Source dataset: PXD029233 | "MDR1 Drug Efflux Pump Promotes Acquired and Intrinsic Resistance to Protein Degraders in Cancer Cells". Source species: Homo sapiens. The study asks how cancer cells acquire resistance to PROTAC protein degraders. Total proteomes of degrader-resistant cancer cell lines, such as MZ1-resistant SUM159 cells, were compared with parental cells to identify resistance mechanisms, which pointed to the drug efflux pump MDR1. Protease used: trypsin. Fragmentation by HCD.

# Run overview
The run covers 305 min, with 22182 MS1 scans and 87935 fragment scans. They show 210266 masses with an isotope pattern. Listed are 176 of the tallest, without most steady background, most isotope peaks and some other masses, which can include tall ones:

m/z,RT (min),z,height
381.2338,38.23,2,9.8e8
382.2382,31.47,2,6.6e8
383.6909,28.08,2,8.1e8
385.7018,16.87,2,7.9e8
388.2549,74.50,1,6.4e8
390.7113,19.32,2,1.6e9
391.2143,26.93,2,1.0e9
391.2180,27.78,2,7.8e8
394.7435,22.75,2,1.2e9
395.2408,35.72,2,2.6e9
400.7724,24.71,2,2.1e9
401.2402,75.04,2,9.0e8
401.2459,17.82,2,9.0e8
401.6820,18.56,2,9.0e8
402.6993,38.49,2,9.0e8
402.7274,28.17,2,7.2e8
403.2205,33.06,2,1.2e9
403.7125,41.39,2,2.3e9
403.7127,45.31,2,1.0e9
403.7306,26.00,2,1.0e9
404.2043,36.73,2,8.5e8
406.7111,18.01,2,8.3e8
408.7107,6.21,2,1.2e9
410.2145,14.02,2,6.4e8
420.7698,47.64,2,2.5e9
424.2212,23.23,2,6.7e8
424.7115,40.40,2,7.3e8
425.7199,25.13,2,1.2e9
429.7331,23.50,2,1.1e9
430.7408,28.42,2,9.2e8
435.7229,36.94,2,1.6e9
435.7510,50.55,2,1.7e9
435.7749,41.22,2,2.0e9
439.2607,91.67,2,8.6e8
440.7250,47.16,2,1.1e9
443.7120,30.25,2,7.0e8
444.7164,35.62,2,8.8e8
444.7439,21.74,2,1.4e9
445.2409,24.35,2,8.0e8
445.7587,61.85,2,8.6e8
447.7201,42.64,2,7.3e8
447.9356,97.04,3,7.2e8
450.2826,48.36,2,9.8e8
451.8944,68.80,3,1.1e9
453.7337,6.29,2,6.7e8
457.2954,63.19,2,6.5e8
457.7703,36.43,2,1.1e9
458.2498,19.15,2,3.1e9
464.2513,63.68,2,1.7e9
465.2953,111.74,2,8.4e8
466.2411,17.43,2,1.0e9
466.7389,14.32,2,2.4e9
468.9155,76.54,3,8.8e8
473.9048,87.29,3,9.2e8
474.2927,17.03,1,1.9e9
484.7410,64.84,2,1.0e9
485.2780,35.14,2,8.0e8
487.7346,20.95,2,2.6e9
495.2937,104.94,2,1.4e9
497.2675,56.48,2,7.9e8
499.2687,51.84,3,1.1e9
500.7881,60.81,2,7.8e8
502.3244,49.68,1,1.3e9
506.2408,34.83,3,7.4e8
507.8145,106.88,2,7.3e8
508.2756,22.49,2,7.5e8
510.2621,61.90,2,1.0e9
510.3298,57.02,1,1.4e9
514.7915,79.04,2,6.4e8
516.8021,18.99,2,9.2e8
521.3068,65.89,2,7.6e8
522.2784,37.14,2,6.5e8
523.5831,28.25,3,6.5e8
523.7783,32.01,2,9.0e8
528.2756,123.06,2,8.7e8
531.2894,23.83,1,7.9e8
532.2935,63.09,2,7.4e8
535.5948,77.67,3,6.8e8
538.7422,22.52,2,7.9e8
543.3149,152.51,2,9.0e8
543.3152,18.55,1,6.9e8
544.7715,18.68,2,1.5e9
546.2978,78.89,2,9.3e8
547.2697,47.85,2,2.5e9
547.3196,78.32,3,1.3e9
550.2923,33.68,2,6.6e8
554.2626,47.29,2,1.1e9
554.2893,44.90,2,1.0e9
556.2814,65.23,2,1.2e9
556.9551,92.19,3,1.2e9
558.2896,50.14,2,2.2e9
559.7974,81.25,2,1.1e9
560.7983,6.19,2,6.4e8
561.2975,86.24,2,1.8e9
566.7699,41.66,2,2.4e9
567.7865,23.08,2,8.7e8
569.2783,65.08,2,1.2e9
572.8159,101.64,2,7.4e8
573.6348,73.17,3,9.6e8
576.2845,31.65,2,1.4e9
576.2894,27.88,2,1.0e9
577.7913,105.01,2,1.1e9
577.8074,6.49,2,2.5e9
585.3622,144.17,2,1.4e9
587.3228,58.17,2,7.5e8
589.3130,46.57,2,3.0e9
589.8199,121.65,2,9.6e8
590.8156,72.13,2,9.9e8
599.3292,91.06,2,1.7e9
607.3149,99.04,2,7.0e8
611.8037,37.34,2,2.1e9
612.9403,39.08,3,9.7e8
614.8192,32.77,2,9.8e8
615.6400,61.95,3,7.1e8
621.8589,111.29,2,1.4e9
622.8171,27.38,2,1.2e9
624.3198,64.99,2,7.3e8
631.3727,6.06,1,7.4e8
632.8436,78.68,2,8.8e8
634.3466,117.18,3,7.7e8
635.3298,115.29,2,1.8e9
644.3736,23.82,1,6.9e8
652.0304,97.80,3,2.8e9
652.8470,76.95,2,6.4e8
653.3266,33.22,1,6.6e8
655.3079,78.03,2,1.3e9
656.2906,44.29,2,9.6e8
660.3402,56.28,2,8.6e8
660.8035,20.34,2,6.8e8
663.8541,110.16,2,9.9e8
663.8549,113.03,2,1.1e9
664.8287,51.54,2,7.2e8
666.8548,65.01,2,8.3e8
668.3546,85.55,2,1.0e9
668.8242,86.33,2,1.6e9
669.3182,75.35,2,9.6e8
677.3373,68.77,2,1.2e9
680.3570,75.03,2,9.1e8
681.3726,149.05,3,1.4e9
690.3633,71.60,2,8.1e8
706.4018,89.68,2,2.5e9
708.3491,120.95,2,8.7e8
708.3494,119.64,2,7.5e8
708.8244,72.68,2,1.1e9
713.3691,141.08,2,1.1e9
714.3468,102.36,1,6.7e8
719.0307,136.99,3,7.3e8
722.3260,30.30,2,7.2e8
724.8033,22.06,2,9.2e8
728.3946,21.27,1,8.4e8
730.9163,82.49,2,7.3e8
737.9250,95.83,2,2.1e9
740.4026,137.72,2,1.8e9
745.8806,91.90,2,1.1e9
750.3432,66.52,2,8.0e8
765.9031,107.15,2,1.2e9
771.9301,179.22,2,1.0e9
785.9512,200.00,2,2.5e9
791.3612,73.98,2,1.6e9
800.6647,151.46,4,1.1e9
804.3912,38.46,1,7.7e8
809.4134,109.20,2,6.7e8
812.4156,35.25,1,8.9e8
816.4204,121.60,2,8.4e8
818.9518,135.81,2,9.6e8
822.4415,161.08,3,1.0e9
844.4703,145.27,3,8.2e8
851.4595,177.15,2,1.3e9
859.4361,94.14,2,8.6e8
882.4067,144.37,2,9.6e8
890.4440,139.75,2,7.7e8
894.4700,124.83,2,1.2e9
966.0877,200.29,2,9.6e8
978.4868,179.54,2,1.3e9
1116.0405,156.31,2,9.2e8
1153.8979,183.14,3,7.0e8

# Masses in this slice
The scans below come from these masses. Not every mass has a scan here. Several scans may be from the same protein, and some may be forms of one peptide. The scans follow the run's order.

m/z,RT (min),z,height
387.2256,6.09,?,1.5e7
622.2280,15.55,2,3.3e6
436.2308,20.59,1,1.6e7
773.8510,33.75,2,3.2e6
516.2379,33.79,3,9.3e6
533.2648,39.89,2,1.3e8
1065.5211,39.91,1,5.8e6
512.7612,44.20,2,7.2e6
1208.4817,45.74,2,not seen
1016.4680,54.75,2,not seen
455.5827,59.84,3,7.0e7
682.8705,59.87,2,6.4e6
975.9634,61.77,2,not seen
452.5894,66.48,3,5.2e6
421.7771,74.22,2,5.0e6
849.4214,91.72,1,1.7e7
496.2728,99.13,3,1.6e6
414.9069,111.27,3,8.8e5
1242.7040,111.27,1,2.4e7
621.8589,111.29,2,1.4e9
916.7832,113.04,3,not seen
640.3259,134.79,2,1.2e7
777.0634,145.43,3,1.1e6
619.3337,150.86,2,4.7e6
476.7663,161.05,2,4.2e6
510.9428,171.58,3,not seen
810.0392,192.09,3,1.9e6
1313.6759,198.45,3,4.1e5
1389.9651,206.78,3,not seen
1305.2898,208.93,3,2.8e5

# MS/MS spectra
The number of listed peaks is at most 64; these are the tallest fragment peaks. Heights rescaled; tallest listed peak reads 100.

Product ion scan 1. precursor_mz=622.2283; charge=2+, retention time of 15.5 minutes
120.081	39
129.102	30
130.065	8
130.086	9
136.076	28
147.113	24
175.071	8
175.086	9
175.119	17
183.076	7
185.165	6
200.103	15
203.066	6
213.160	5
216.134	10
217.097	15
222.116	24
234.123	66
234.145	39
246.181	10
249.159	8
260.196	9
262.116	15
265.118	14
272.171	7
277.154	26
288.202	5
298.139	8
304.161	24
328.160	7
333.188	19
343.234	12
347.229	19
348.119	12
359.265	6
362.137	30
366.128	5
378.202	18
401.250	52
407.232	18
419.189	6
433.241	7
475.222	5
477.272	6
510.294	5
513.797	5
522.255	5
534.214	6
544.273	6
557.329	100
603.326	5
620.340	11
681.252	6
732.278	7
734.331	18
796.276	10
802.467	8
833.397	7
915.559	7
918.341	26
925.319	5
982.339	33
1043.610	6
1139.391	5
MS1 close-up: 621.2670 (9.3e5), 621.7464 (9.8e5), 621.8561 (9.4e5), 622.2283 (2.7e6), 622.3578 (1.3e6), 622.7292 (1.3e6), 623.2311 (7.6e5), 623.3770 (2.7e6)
Fragment assignments: 175.119 (y1 +R), 304.161 (y2 +E), 419.189 (y3 +D), 534.214 (y4 +D), 681.252 (y5 +M(+15.99)), 796.276 (y6 +D), 925.319 (y7 +E), 982.339 (y8 +G), 262.116 (b2 +NF), 732.278 (y6-CH4SO), 918.341 (y8-CH4SO), 234.123 (a2), 120.081 (imm(F))
What it could be:
- NFGEDM(+15.99)DDER, 0.99

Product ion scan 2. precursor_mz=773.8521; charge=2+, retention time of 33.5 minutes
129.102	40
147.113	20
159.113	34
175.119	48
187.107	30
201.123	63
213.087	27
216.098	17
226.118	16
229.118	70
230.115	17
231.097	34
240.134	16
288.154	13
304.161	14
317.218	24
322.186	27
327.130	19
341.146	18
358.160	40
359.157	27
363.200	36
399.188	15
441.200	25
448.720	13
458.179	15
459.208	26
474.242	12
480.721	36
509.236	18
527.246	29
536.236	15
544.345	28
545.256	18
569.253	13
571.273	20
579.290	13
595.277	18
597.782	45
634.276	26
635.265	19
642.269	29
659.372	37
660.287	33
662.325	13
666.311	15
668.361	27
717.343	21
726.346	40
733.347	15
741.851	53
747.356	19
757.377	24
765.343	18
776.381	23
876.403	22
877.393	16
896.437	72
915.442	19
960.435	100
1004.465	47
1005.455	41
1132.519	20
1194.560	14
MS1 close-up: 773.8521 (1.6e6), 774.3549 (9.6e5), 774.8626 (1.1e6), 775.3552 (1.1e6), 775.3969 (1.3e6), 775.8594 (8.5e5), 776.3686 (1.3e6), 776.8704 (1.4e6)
Fragment assignments: 175.119 (y1 +R), 322.186 (y2 +F), 579.290 (y4 +QE), 960.435 (y7 +PHM(+15.99)), 480.721 (y7 2+), 595.277 (y9 2+ +TQ), 229.118 (b2 +DL), 358.160 (b3 +E), 459.208 (b4 +T), 662.325 (y5-CH4SO), 896.437 (y7-CH4SO), 448.720 (y7-CH4SO 2+), 536.236 (y8-NH3 2+), 441.200 (b4-H2O), 569.253 (b5-H2O), 666.311 (b6-H2O), 201.123 (a2), 741.851 (p-CH4SO 2+), 765.343 (p-NH3 2+), 341.146 (int ETQ-H2O), 359.157 (int ETQ)
What it could be:
- DLETQPHM(+15.99)QEFR, 0.99

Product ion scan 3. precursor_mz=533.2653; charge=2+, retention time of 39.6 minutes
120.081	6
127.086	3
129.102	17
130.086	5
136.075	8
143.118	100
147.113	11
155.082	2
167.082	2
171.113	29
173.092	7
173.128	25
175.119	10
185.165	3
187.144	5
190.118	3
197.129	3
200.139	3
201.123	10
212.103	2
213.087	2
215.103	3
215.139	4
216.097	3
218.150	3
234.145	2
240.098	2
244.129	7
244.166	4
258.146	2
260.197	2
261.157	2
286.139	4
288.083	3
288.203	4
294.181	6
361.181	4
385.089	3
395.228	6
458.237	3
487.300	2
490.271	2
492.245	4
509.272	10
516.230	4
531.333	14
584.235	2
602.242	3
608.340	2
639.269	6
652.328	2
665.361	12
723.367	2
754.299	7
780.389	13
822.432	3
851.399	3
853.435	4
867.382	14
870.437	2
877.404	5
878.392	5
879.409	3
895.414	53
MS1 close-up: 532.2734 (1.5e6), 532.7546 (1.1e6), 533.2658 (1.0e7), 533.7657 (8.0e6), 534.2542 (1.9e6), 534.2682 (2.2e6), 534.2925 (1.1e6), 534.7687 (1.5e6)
Fragment assignments: 147.113 (y1 +K), 294.181 (y2 +F), 395.228 (y3 +T), 509.272 (y4 +N), 608.340 (y5 +V), 665.361 (y6 +G), 780.389 (y7 +D), 895.414 (y8 +D), 171.113 (b2 +AV), 286.139 (b3 +D), 129.102 (y1-H2O), 130.086 (y1-NH3), 492.245 (y4-NH3), 877.404 (y8-H2O), 878.392 (y8-NH3), 143.118 (a2), 258.146 (a3), 215.103 (int VD), 216.097 (int NT), 288.083 (int DDG), 120.081 (imm(F))
What it could be:
- AVDDGVNTFK, 0.99

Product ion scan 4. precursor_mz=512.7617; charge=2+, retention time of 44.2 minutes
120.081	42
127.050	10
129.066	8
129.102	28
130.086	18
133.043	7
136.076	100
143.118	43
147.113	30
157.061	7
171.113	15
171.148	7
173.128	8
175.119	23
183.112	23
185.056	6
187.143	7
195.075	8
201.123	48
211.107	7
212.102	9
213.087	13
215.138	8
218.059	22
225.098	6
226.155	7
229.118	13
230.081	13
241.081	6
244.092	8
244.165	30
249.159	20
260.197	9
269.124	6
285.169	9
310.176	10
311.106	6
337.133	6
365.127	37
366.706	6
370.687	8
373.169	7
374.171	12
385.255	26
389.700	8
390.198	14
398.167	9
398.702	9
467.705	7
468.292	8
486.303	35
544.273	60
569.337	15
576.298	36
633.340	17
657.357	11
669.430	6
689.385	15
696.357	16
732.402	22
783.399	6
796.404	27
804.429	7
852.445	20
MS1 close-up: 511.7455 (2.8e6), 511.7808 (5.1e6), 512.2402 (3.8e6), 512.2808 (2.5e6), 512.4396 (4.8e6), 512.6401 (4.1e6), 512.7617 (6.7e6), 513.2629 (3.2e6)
Fragment assignments: 175.119 (y1 +R), 385.255 (y3 +PL), 486.303 (y4 +T), 633.340 (y5 +M(+15.99)), 796.404 (y6 +Y), 398.702 (y6 2+), 229.118 (b2 +EV), 468.292 (y4-H2O), 569.337 (y5-CH4SO), 732.402 (y6-CH4SO), 366.706 (y6-CH4SO 2+), 389.700 (y6-H2O 2+), 211.107 (b2-H2O), 374.171 (b3-H2O), 201.123 (a2), 136.076 (imm(Y))
What it could be:
- EVYM(+15.99)TPLR, 0.99

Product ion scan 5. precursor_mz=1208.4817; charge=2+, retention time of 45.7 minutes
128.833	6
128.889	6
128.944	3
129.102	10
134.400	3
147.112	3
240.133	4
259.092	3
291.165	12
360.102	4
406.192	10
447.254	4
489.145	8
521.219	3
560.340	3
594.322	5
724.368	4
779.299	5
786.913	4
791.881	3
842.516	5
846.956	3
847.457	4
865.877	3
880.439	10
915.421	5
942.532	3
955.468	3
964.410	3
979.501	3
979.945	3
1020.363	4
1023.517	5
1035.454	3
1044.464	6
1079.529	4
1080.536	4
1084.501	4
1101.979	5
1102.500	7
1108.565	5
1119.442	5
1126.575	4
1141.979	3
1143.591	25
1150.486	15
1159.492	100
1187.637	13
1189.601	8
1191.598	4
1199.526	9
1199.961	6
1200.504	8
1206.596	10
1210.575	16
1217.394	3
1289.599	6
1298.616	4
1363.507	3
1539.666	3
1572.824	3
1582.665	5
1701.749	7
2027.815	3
Fragment assignments: 147.112 (y1 +K), 291.165 (y3 +SG), 406.192 (y4 +D), 521.219 (y5 +D), 779.299 (y7 +EE), 964.410 (y17 2+), 360.102 (b3 +DDE), 489.145 (b4 +E), 955.468 (b8), 1084.501 (b9 +E), 1199.526 (b10 +D), 1298.616 (b11 +V), 129.102 (y1-H2O), 1020.363 (y10-H3PO4), 1119.442 (y11-H3PO4), 1363.507 (y13-H3PO4), 1701.749 (y16-H3PO4), 915.421 (y17-H3PO4 2+), 979.945 (y18-H3PO4 2+), 1044.464 (y19-H3PO4 2+), 1101.979 (y20-H3PO4 2+), 1539.666 (b14-H3PO4), 2027.815 (b18-H3PO4), 1159.492 (p-H3PO4 2+), 1199.961 (p-NH3 2+), 259.092 (int EE)
What it could be:
- DDEEKPKIEDVGS(+79.97)DEEDDSGK, 0.95

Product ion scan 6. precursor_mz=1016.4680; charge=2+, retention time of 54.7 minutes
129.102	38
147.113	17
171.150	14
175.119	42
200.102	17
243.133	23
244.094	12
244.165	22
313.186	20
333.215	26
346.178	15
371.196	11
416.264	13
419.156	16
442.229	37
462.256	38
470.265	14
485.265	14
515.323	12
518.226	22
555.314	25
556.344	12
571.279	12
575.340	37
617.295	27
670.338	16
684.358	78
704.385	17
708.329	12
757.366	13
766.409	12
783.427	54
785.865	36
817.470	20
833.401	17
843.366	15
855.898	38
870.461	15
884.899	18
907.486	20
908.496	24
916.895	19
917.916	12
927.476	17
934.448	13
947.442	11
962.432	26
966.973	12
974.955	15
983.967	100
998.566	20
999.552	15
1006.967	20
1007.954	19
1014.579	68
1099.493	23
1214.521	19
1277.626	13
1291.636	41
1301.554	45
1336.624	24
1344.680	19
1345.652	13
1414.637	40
Fragment assignments: 175.119 (y1 +R), 416.264 (y3 +LQ), 833.401 (y6 +C(+57.02)QE), 962.432 (y7 +E), 1099.493 (y8 +H), 1214.521 (y9 +D), 1301.554 (y10 +S), 1414.637 (y11 +I), 757.366 (y12 2+ +V), 785.865 (y13 2+ +G), 916.895 (y15 2+ +M(+15.99)D), 346.178 (b3 +VVM(+15.99)), 518.226 (b5 +DG), 617.295 (b6 +V), 884.899 (y15-CH4SO 2+), 171.150 (a2), 983.967 (p-CH4SO 2+), 1006.967 (p-H2O 2+), 419.156 (int VM(+15.99)DG)
What it could be:
- VVM(+15.99)DGVISDHEC(+57.02)QELQR selected as M+1, 0.99

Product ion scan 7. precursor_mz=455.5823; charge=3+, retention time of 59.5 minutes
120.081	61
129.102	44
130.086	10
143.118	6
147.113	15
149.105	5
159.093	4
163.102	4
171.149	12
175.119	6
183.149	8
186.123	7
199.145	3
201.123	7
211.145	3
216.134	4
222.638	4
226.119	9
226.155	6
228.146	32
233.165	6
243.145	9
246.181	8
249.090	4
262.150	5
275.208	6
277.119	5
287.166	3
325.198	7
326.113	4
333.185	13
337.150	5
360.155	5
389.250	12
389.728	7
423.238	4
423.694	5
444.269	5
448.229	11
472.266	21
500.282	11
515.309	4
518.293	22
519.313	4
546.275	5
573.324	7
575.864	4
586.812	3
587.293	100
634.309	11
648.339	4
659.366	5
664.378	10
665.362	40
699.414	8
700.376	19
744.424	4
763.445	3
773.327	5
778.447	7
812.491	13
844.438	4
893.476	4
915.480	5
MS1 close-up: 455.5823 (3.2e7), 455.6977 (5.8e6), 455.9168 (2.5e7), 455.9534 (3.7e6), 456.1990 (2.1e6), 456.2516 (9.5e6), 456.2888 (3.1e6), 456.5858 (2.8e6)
Fragment assignments: 147.113 (y1 +K), 275.208 (y2 +K), 389.250 (y3 +N), 518.293 (y4 +E), 665.362 (y5 +F), 333.185 (y5 2+), 778.447 (y6 +L), 389.728 (y6 2+), 893.476 (y7 +D), 228.146 (b2 +RA), 325.198 (b3 +P), 163.102 (b3 2+), 472.266 (b4 +F), 587.293 (b5 +D), 700.376 (b6 +L), 129.102 (y1-H2O), 130.086 (y1-NH3), 500.282 (y4-H2O), 648.339 (y5-NH3), 444.269 (a4), 243.145 (int NK), 277.119 (int FE), 360.155 (int PFD), 120.081 (imm(F))
What it could be:
- RAPFDLFENKK, 0.99

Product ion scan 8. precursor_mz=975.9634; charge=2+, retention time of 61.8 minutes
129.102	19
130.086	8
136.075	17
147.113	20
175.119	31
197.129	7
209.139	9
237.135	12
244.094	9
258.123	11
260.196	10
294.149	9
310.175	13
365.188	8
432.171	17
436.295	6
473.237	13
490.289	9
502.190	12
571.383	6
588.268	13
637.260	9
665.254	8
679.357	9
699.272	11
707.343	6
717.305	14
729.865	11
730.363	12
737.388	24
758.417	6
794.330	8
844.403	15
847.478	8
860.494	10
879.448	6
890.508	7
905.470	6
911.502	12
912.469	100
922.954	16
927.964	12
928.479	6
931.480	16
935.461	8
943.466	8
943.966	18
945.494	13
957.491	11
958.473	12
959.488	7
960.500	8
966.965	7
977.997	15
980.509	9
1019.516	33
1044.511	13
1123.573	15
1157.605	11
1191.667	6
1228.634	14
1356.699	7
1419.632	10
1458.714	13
Fragment assignments: 147.113 (y1 +K), 294.149 (y2 +M(+15.99)), 365.188 (y3 +A), 707.343 (y6 +DNL), 844.403 (y7 +H), 943.466 (y8 +V), 1044.511 (y9 +T), 1157.605 (y10 +L), 1228.634 (y11 +A), 1356.699 (y12 +Q), 432.171 (b4), 794.330 (b7 +YQA), 129.102 (y1-H2O), 130.086 (y1-NH3), 943.966 (p-CH4SO 2+), 966.965 (p-H2O 2+), 136.075 (imm(Y))
What it could be:
- TSQDYQALTVHDNLAM(+15.99)K, 0.99

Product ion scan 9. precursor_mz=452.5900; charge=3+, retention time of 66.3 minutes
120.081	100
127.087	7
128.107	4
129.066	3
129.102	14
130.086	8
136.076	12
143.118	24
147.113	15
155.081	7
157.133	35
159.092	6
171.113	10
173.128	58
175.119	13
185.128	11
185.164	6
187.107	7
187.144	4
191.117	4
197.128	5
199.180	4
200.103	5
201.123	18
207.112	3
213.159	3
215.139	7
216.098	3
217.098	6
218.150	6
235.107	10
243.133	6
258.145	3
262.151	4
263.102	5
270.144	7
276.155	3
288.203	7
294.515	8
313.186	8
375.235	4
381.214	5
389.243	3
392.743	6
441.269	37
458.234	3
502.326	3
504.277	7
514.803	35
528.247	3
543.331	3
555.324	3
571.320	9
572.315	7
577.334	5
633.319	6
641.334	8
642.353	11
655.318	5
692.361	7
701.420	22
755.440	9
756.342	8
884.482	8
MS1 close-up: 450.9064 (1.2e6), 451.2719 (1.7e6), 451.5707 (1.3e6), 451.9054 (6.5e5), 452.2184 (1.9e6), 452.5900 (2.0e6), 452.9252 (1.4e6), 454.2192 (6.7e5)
Fragment assignments: 147.113 (y1 +K), 218.150 (y2 +A), 555.324 (y5 +SHL), 642.353 (y6 +S), 755.440 (y7 +L), 884.482 (y8 +E), 185.128 (b2 +AL), 129.102 (y1-H2O), 130.086 (y1-NH3), 201.123 (y2-NH3), 157.133 (a2)
What it could be:
- ALSSLELSSHLAK, 0.99

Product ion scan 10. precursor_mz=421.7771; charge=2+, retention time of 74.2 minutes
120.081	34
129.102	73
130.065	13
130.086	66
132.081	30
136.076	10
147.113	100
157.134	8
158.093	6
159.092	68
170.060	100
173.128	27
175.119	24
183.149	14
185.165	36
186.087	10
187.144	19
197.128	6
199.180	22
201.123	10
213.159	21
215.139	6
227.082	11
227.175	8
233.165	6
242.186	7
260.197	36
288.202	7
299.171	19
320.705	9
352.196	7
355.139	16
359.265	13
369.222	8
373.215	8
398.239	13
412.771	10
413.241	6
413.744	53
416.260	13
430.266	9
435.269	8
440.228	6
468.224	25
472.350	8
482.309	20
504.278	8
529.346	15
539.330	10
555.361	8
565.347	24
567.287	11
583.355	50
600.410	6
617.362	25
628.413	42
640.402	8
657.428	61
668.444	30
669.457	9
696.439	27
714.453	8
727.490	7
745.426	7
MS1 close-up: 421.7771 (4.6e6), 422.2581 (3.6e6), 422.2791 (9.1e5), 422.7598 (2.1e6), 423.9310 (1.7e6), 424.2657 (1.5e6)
Fragment assignments: 147.113 (y1 +K), 260.197 (y2 +I), 359.265 (y3 +V), 472.350 (y4 +L), 714.453 (y6 +QN), 583.355 (b5), 696.439 (b6 +I), 129.102 (y1-H2O), 130.086 (y1-NH3), 242.186 (y2-H2O), 565.347 (b5-H2O), 555.361 (a5), 668.444 (a6), 412.771 (p-H2O 2+)
What it could be:
- KQNLVIK, 0.95

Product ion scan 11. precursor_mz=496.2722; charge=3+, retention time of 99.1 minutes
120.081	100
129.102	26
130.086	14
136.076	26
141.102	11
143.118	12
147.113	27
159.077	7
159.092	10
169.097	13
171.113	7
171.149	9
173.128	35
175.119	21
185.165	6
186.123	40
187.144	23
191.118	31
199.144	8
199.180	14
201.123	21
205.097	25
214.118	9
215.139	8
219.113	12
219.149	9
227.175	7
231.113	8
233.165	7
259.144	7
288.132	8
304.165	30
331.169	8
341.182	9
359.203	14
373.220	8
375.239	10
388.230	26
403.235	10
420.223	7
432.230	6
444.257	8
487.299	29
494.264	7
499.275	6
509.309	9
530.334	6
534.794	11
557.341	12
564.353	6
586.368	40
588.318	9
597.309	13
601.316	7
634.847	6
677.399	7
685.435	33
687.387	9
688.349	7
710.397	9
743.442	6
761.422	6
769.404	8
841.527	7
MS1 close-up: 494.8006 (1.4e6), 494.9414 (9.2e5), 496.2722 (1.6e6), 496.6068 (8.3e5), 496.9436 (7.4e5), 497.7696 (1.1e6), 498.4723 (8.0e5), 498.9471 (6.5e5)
Fragment assignments: 175.119 (y1 +R), 359.203 (y3 +PS), 597.309 (y5 +TH), 710.397 (y6 +L), 499.275 (y9 2+ +SSL), 534.794 (y10 2+ +A), 634.847 (y12 2+ +SI), 219.113 (b2 +AF), 403.235 (y7-H2O 2+), 288.132 (b3-H2O), 191.118 (a2), 120.081 (imm(F))
What it could be:
- AFSIASSLLTHPSR, 0.99

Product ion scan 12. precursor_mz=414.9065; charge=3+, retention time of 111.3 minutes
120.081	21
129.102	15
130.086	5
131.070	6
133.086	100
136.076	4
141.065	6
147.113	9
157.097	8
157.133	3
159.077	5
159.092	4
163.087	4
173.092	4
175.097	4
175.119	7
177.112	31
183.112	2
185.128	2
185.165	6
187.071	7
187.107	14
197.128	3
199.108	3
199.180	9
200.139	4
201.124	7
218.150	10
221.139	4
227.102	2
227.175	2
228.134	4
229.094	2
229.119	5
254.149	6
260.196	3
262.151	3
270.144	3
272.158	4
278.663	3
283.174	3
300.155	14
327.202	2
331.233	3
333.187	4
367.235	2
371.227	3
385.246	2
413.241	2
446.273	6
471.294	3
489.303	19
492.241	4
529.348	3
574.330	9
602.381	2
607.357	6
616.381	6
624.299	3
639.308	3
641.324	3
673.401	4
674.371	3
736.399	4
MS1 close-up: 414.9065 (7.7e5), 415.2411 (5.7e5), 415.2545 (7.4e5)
Fragment assignments: 147.113 (y1 +K), 218.150 (y2 +A), 331.233 (y3 +I), 489.303 (y5 +GT), 602.381 (y6 +L), 187.071 (b2 +AD), 300.155 (b3 +L), 413.241 (b4 +I), 641.324 (b6 +NN), 129.102 (y1-H2O), 130.086 (y1-NH3), 200.139 (y2-H2O), 201.124 (y2-NH3), 471.294 (y5-H2O), 624.299 (b6-NH3), 736.399 (b7-H2O), 159.077 (a2), 272.158 (a3), 385.246 (a4)
What it could be:
- ADLINNLGTIAK, 0.99

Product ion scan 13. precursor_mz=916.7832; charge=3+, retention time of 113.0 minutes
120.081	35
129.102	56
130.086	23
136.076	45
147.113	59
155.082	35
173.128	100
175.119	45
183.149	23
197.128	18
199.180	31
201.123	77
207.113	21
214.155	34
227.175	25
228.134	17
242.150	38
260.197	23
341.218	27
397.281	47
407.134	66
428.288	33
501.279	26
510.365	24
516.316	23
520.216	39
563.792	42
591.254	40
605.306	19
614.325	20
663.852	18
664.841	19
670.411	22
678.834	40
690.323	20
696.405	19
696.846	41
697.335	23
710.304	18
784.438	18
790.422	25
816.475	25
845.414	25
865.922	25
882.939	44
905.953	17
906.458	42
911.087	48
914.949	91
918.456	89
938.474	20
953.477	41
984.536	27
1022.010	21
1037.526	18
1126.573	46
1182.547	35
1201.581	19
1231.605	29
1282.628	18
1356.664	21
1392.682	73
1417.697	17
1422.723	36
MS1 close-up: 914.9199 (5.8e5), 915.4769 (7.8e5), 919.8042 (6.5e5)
Fragment assignments: 147.113 (y1 +K), 260.197 (y2 +L), 516.316 (y4 +QQ), 938.474 (y7 +YC(+57.02)V), 1182.547 (y9 +DE), 1392.682 (y11 +PI), 696.846 (y11 2+), 816.475 (b7), 1126.573 (b9 +YM(+15.99)), 563.792 (b9 2+), 1356.664 (b11 +TE), 678.834 (b11 2+), 129.102 (y1-H2O), 130.086 (y1-NH3), 605.306 (b10-H2O 2+), 120.081 (imm(F)), 136.076 (imm(Y))
What it could be:
- KRGFEVVYM(+15.99)TEPIDEYC(+57.02)VQQLK, 0.90

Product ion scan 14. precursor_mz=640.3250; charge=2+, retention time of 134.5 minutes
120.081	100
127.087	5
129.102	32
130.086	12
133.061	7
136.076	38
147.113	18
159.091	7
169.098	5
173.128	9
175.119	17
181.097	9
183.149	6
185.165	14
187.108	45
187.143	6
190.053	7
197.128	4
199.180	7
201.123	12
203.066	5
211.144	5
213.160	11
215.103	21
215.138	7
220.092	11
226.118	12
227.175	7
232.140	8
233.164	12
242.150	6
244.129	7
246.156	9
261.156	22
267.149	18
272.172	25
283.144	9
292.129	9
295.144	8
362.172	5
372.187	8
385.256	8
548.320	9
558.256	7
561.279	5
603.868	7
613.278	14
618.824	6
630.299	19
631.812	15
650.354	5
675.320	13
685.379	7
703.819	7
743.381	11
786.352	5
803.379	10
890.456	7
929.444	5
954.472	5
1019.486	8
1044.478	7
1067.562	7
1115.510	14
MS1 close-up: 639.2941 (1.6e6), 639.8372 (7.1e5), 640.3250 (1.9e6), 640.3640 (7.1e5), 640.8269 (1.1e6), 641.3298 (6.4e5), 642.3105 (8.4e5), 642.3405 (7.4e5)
Fragment assignments: 147.113 (y1 +K), 261.156 (y2 +N), 650.354 (y5 +LFE), 630.299 (b5), 743.381 (b6 +L), 890.456 (b7 +F), 1019.486 (b8 +E), 129.102 (y1-H2O), 130.086 (y1-NH3), 244.129 (y2-NH3), 372.187 (y3-H2O), 613.278 (b5-NH3), 1115.510 (b9-H2O), 558.256 (b9-H2O 2+), 631.812 (p-NH3 2+), 120.081 (imm(F))
What it could be:
- (+43.01)-RAPFDLFENK, 0.75

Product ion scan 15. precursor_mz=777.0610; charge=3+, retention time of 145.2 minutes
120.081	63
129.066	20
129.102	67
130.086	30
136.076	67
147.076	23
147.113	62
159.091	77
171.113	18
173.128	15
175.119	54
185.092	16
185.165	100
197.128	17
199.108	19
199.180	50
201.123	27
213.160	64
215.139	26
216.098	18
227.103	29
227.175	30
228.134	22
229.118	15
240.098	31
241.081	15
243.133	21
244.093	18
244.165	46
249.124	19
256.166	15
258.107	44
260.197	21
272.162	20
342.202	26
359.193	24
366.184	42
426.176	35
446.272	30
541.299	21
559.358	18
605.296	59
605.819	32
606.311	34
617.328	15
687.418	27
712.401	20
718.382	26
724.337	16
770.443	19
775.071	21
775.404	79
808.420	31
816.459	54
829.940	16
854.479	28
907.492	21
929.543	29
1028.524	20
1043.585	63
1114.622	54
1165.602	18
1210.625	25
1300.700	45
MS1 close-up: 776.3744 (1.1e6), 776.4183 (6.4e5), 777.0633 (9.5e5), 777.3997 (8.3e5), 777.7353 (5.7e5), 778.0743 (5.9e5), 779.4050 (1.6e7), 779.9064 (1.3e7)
Fragment assignments: 147.113 (y1 +K), 605.296 (y5), 718.382 (y6 +L), 829.940 (y14 2+), 213.160 (b2 +VL), 342.202 (b3 +E), 129.102 (y1-H2O), 130.086 (y1-NH3), 541.299 (y5-CH4SO), 185.165 (a2), 136.076 (imm(Y))
What it could be:
- VLEEAEAQHLYQSILPDM(+15.99)VK, 0.90

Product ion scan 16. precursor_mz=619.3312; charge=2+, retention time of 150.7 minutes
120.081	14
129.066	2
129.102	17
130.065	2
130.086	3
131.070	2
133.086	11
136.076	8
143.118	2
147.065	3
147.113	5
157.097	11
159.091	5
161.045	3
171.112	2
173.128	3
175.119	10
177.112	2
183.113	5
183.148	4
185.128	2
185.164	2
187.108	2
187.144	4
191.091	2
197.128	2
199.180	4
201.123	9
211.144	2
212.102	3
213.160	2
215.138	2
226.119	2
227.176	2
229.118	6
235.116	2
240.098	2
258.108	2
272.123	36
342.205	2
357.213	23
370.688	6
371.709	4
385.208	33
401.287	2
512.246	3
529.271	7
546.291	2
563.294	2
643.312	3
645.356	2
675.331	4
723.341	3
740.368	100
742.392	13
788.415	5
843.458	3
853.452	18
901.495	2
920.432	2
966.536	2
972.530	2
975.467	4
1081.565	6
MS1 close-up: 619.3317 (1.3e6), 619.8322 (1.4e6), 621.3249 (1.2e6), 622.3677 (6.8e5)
Fragment assignments: 175.119 (y1 +R), 529.271 (y4 +PQE), 643.312 (y5 +N), 740.368 (y6 +P), 370.688 (y6 2+), 853.452 (y7 +I), 966.536 (y8 +I), 1081.565 (y9 +D), 157.097 (b1 +(+43.01)-I), 272.123 (b2 +D), 385.208 (b3 +I), 512.246 (y4-NH3), 723.341 (y6-NH3), 129.102 (a1), 357.213 (a3), 183.148 (int IP-CO), 199.180 (int II-CO), 201.123 (int DI-CO), 211.144 (int IP), 212.102 (int PN), 226.119 (int PQ), 227.176 (int II), 229.118 (int DI), 240.098 (int QE-H2O), 258.108 (int QE), 342.205 (int DII)
What it could be:
- (+43.01)-IDIIPNPQER, 0.85

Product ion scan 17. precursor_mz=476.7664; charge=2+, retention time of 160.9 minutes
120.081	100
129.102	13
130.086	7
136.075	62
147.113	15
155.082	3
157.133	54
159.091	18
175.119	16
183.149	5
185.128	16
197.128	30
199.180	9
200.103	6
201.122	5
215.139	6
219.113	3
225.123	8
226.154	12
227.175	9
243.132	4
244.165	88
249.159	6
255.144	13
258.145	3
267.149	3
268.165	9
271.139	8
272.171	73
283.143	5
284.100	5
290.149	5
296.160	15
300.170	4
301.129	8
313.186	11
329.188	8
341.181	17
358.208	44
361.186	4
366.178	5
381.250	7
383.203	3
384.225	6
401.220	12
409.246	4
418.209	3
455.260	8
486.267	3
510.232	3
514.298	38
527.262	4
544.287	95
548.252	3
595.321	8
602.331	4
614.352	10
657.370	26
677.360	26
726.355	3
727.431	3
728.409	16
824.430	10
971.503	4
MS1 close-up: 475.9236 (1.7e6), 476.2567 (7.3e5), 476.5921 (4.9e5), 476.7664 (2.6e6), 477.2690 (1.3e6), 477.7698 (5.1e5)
Fragment assignments: 147.113 (y1 +K), 244.165 (y2 +P), 358.208 (y3 +N), 544.287 (y4 +W), 657.370 (y5 +L), 329.188 (y5 2+), 728.409 (y6 +A), 225.123 (b2 +(-17.03)-QL), 296.160 (b3 +A), 409.246 (b4 +L), 595.321 (b5 +W), 129.102 (y1-H2O), 130.086 (y1-NH3), 226.154 (y2-H2O), 341.181 (y3-NH3), 527.262 (y4-NH3), 197.128 (a2), 268.165 (a3), 381.250 (a4), 159.091 (imm(W))
What it could be:
- (-17.03)-QLALWNPK, 0.99

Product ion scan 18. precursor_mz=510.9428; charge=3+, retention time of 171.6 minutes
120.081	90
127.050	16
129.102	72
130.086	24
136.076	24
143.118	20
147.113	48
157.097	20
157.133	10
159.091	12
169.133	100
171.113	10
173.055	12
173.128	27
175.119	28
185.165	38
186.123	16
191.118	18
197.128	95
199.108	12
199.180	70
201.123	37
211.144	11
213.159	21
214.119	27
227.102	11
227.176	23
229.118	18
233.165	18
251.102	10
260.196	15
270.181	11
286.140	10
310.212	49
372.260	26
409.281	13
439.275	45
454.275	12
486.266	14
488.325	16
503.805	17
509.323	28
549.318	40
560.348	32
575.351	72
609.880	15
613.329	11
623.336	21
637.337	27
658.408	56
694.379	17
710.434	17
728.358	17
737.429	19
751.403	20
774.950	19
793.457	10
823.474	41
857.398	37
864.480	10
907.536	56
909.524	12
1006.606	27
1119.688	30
Fragment assignments: 175.119 (y1 +R), 575.351 (y5), 229.118 (b2 +N(+0.98)L), 613.329 (b5 +RDI), 728.358 (b6 +D), 857.398 (b7 +E), 201.123 (a2)
What it could be:
- N(+0.98)LRDIDEVSSLLR, 0.90

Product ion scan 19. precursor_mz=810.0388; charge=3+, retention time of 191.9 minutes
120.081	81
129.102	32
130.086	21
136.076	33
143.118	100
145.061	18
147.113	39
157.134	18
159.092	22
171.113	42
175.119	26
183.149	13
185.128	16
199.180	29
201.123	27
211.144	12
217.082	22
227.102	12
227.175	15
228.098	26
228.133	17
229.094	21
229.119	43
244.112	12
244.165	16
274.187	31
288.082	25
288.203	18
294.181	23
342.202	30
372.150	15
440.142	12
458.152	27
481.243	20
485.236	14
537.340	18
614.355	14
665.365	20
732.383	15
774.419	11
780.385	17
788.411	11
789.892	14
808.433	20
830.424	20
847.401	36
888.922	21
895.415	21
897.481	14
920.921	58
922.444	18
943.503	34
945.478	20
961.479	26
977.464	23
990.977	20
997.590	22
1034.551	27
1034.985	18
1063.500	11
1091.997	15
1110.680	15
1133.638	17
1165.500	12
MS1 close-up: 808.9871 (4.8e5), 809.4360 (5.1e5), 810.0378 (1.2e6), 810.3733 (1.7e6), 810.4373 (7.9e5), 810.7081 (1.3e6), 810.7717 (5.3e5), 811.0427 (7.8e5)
Against scan 3, the neutral mass is about 1362.58 Da heavier. Shared peaks include that scan's y1, y2, y6, y7 and y8.
Fragment assignments: 147.113 (y1 +K), 294.181 (y2 +F), 665.365 (y6), 780.385 (y7 +D), 895.415 (y8 +D), 732.383 (y13 2+), 789.892 (y14 2+ +D), 847.401 (y15 2+ +D), 920.921 (y16 2+ +M(+15.99)), 977.464 (y17 2+ +L), 1091.997 (y19 2+ +DN), 145.061 (b2 +GS), 129.102 (y1-H2O), 130.086 (y1-NH3), 888.922 (y16-CH4SO 2+), 228.098 (b3-H2O), 458.152 (b5-NH3), 288.082 (int DDG), 120.081 (imm(F))
What it could be:
- GSTDNLM(+15.99)DDIERAVDDGVNTFK, 0.99

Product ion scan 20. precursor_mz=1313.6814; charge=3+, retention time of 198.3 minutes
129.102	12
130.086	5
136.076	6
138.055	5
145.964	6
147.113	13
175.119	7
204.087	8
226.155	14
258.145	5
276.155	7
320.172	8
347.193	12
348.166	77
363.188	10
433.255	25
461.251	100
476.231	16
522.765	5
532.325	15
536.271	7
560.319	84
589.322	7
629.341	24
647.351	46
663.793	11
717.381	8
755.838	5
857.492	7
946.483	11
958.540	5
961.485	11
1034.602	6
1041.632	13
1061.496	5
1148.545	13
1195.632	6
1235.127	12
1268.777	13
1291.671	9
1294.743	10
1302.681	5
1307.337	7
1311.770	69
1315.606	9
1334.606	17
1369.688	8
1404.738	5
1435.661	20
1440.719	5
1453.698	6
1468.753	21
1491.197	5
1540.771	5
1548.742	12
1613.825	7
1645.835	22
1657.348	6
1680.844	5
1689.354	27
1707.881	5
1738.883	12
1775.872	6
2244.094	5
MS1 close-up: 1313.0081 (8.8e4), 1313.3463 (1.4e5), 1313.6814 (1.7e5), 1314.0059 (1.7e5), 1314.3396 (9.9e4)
Fragment assignments: 147.113 (y1 +K), 276.155 (y2 +E), 347.193 (y3 +A), 476.231 (y4 +E), 589.322 (y5 +I), 717.381 (y6 +Q), 946.483 (y8 +TQ), 1061.496 (y9 +D), 1148.545 (y10 +S), 1334.606 (y12 +GE), 1435.661 (y13 +T), 1548.742 (y14 +L), 1775.872 (y16 +NL), 2244.094 (y20), 1235.127 (y22 2+ +PK), 1195.632 (b21 2+), 129.102 (y1-H2O), 130.086 (y1-NH3), 258.145 (y2-H2O), 348.166 (b3-NH3), 461.251 (b4-NH3), 560.319 (b5-NH3), 647.351 (b6-NH3), 857.492 (b8-NH3), 958.540 (b9-NH3), 1307.337 (p-H2O 3+), 226.155 (int PK), 136.076 (imm(Y))
What it could be:
- QVHLVSPLTTYMVPKPEEINLLTGESDTQQIEAEK selected as M+1, 0.85
- Q(+0.98)VHLVSPLTTYMVPKPEEINLLTGESDTQQIEAEK, 0.05
The 1 Da shift has two readings: isotope or deamidation.

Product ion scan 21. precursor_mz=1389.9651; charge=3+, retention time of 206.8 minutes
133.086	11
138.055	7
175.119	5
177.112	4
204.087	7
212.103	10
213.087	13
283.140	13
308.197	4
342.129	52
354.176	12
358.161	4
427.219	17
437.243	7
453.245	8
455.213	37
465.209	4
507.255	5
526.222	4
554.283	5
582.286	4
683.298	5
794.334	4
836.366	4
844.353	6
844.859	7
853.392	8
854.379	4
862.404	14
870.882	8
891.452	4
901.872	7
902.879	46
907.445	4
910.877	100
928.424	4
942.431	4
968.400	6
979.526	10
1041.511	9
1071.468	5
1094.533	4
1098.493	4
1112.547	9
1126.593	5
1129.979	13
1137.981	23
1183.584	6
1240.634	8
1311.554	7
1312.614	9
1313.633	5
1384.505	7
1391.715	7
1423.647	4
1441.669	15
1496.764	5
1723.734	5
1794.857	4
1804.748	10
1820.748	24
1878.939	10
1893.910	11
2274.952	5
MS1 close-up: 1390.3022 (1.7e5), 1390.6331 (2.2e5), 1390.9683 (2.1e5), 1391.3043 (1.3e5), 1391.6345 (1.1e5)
Fragment assignments: 968.400 (y8), 1384.505 (y12), 1820.748 (y16), 910.877 (y16 2+), 2274.952 (y20), 1137.981 (y20 2+), 1041.511 (b10), 1112.547 (b11 +A), 1183.584 (b12 +A), 1441.669 (b14 +EE), 1893.910 (b19), 901.872 (y16-H2O 2+), 1094.533 (b11-H2O), 1423.647 (b14-H2O), 283.140 (int PNA), 308.197 (int IPP), 342.129 (int PDE), 354.176 (int PNAA), 358.161 (int IDE), 453.245 (int PNAAV), 455.213 (int PDEI)
What it could be:
- LGLGIDEDEVAAEEPNAAVPDEIPPLEGDEDASRM(+31.99)EEVD, 0.35

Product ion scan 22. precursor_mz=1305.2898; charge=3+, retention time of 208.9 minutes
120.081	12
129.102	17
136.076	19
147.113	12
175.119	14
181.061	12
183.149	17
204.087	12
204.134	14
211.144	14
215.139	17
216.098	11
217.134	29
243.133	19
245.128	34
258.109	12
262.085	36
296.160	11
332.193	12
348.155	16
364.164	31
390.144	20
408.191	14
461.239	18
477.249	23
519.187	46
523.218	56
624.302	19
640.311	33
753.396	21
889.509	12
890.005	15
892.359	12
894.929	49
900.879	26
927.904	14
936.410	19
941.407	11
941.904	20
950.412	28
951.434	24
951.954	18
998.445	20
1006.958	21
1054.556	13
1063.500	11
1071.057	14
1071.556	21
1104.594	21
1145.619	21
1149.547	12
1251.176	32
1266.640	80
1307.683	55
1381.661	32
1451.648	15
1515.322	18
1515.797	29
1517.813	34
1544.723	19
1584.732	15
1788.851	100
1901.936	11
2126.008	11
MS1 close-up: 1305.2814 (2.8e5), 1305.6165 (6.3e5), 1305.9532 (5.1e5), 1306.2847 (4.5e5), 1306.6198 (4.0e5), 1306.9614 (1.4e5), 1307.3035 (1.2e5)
Fragment assignments: 147.113 (y1 +K), 204.134 (y2 +G), 364.164 (y3 +C(+57.02)), 477.249 (y4 +L), 640.311 (y5 +Y), 753.396 (y6 +I), 1054.556 (y9 +TSI), 1266.640 (y11 +PD), 1381.661 (y12 +D), 1544.723 (y13 +Y), 1788.851 (y15 +PF), 894.929 (y15 2+), 1901.936 (y16 +L), 262.085 (b2 +NM(+15.99)), 390.144 (b3 +Q), 519.187 (b4 +E), 900.879 (b16 2+), 950.412 (b17 2+ +V), 1006.958 (b18 2+ +L), 1063.500 (b19 2+ +L), 129.102 (y1-H2O), 892.359 (b16-NH3 2+), 941.407 (b17-H2O 2+), 941.904 (b17-NH3 2+), 998.445 (b18-NH3 2+), 183.149 (int PI-CO), 211.144 (int PI), 217.134 (int PF-CO), 245.128 (int PF), 258.109 (int QE), 408.191 (int PFY), 523.218 (int PFYD), 120.081 (imm(F)), 136.076 (imm(Y))
What it could be:
- NM(+15.99)QEPIALHEM(+15.99)DTSNGVLLPFYDPDTSIIYLC(+57.02)GK, 0.99

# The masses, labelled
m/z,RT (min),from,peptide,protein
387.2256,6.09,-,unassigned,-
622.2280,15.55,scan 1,NFGEDM(+15.99)DDER,PABPC1 (or a close relative)
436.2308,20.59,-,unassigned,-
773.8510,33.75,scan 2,DLETQPHM(+15.99)QEFR,P3H1
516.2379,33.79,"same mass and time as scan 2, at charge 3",DLETQPHM(+15.99)QEFR,P3H1
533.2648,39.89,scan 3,AVDDGVNTFK,CCT8
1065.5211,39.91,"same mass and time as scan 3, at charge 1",AVDDGVNTFK,CCT8
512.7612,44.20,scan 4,EVYM(+15.99)TPLR,NCAPG
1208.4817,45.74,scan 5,DDEEKPKIEDVGS(+79.97)DEEDDSGK,HSP90AB1 (or a close relative)
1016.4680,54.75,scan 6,VVM(+15.99)DGVISDHEC(+57.02)QELQR selected as M+1,P3H1
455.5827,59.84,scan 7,RAPFDLFENKK,HSP90AB1 (or a close relative)
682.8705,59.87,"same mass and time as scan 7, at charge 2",RAPFDLFENKK,HSP90AB1 (or a close relative)
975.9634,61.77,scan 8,TSQDYQALTVHDNLAM(+15.99)K,NCAPG
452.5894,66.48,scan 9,ALSSLELSSHLAK,NCAPG
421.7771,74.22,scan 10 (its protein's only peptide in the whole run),KQNLVIK,FBH1 (rests on one peptide)
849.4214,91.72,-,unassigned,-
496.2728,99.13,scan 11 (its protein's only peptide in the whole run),AFSIASSLLTHPSR,NDOR1 (rests on one peptide)
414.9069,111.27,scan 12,ADLINNLGTIAK,HSP90AB1 (or a close relative)
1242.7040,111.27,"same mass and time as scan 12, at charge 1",ADLINNLGTIAK,HSP90AB1 (or a close relative)
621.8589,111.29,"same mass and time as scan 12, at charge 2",ADLINNLGTIAK,HSP90AB1 (or a close relative)
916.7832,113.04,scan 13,KRGFEVVYM(+15.99)TEPIDEYC(+57.02)VQQLK,HSP90AB1
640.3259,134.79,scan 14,(+43.01)-RAPFDLFENK (uncertain),"HSP90AB1 (or a close relative), if the peptide is right"
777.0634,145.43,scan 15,VLEEAEAQHLYQSILPDM(+15.99)VK,PARG
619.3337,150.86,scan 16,(+43.01)-IDIIPNPQER,HSP90AB1 (or a close relative)
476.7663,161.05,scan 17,(-17.03)-QLALWNPK,CORO1C
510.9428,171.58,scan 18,N(+0.98)LRDIDEVSSLLR,CCT8
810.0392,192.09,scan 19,GSTDNLM(+15.99)DDIERAVDDGVNTFK,CCT8
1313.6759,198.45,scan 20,QVHLVSPLTTYMVPKPEEINLLTGESDTQQIEAEK selected as M+1,CLPTM1L
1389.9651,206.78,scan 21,LGLGIDEDEVAAEEPNAAVPDEIPPLEGDEDASRM(+31.99)EEVD (only a guess),"HSP90AB1, if the peptide is right"
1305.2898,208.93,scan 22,NM(+15.99)QEPIALHEM(+15.99)DTSNGVLLPFYDPDTSIIYLC(+57.02)GK,CORO1C

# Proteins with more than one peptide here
- Scans 2 and 6: 2 peptides of Prolyl 3-hydroxylase 1 (P3H1, Q32P28). These scans cover residues 199-210 and 472-488 of its 736 residues.
- Scans 3, 18 and 19: 3 peptides of T-complex protein 1 subunit theta (CCT8, P50990). These scans cover residues 153-165 and 379-400 of its 548 residues.
- Scans 4, 8 and 9: 3 peptides of Condensin complex subunit 3 (NCAPG, Q9BPX3). These scans cover residues 817-833, 853-865 and 927-934 of its 1015 residues.
- Scans 5, 7, 12, 13 and 16: 5 peptides of Heat shock protein HSP 90-beta (HSP90AB1, P08238). These scans cover residues 73-82, 96-107, 243-263, 338-348 and 505-526 of its 724 residues. 4 of the peptides could also come from a close relative. Scans 14 and 21 may belong here too.
- Scans 17 and 22: 2 peptides of Coronin-1C (CORO1C, Q9ULV4). These scans cover residues 244-285 of its 474 residues.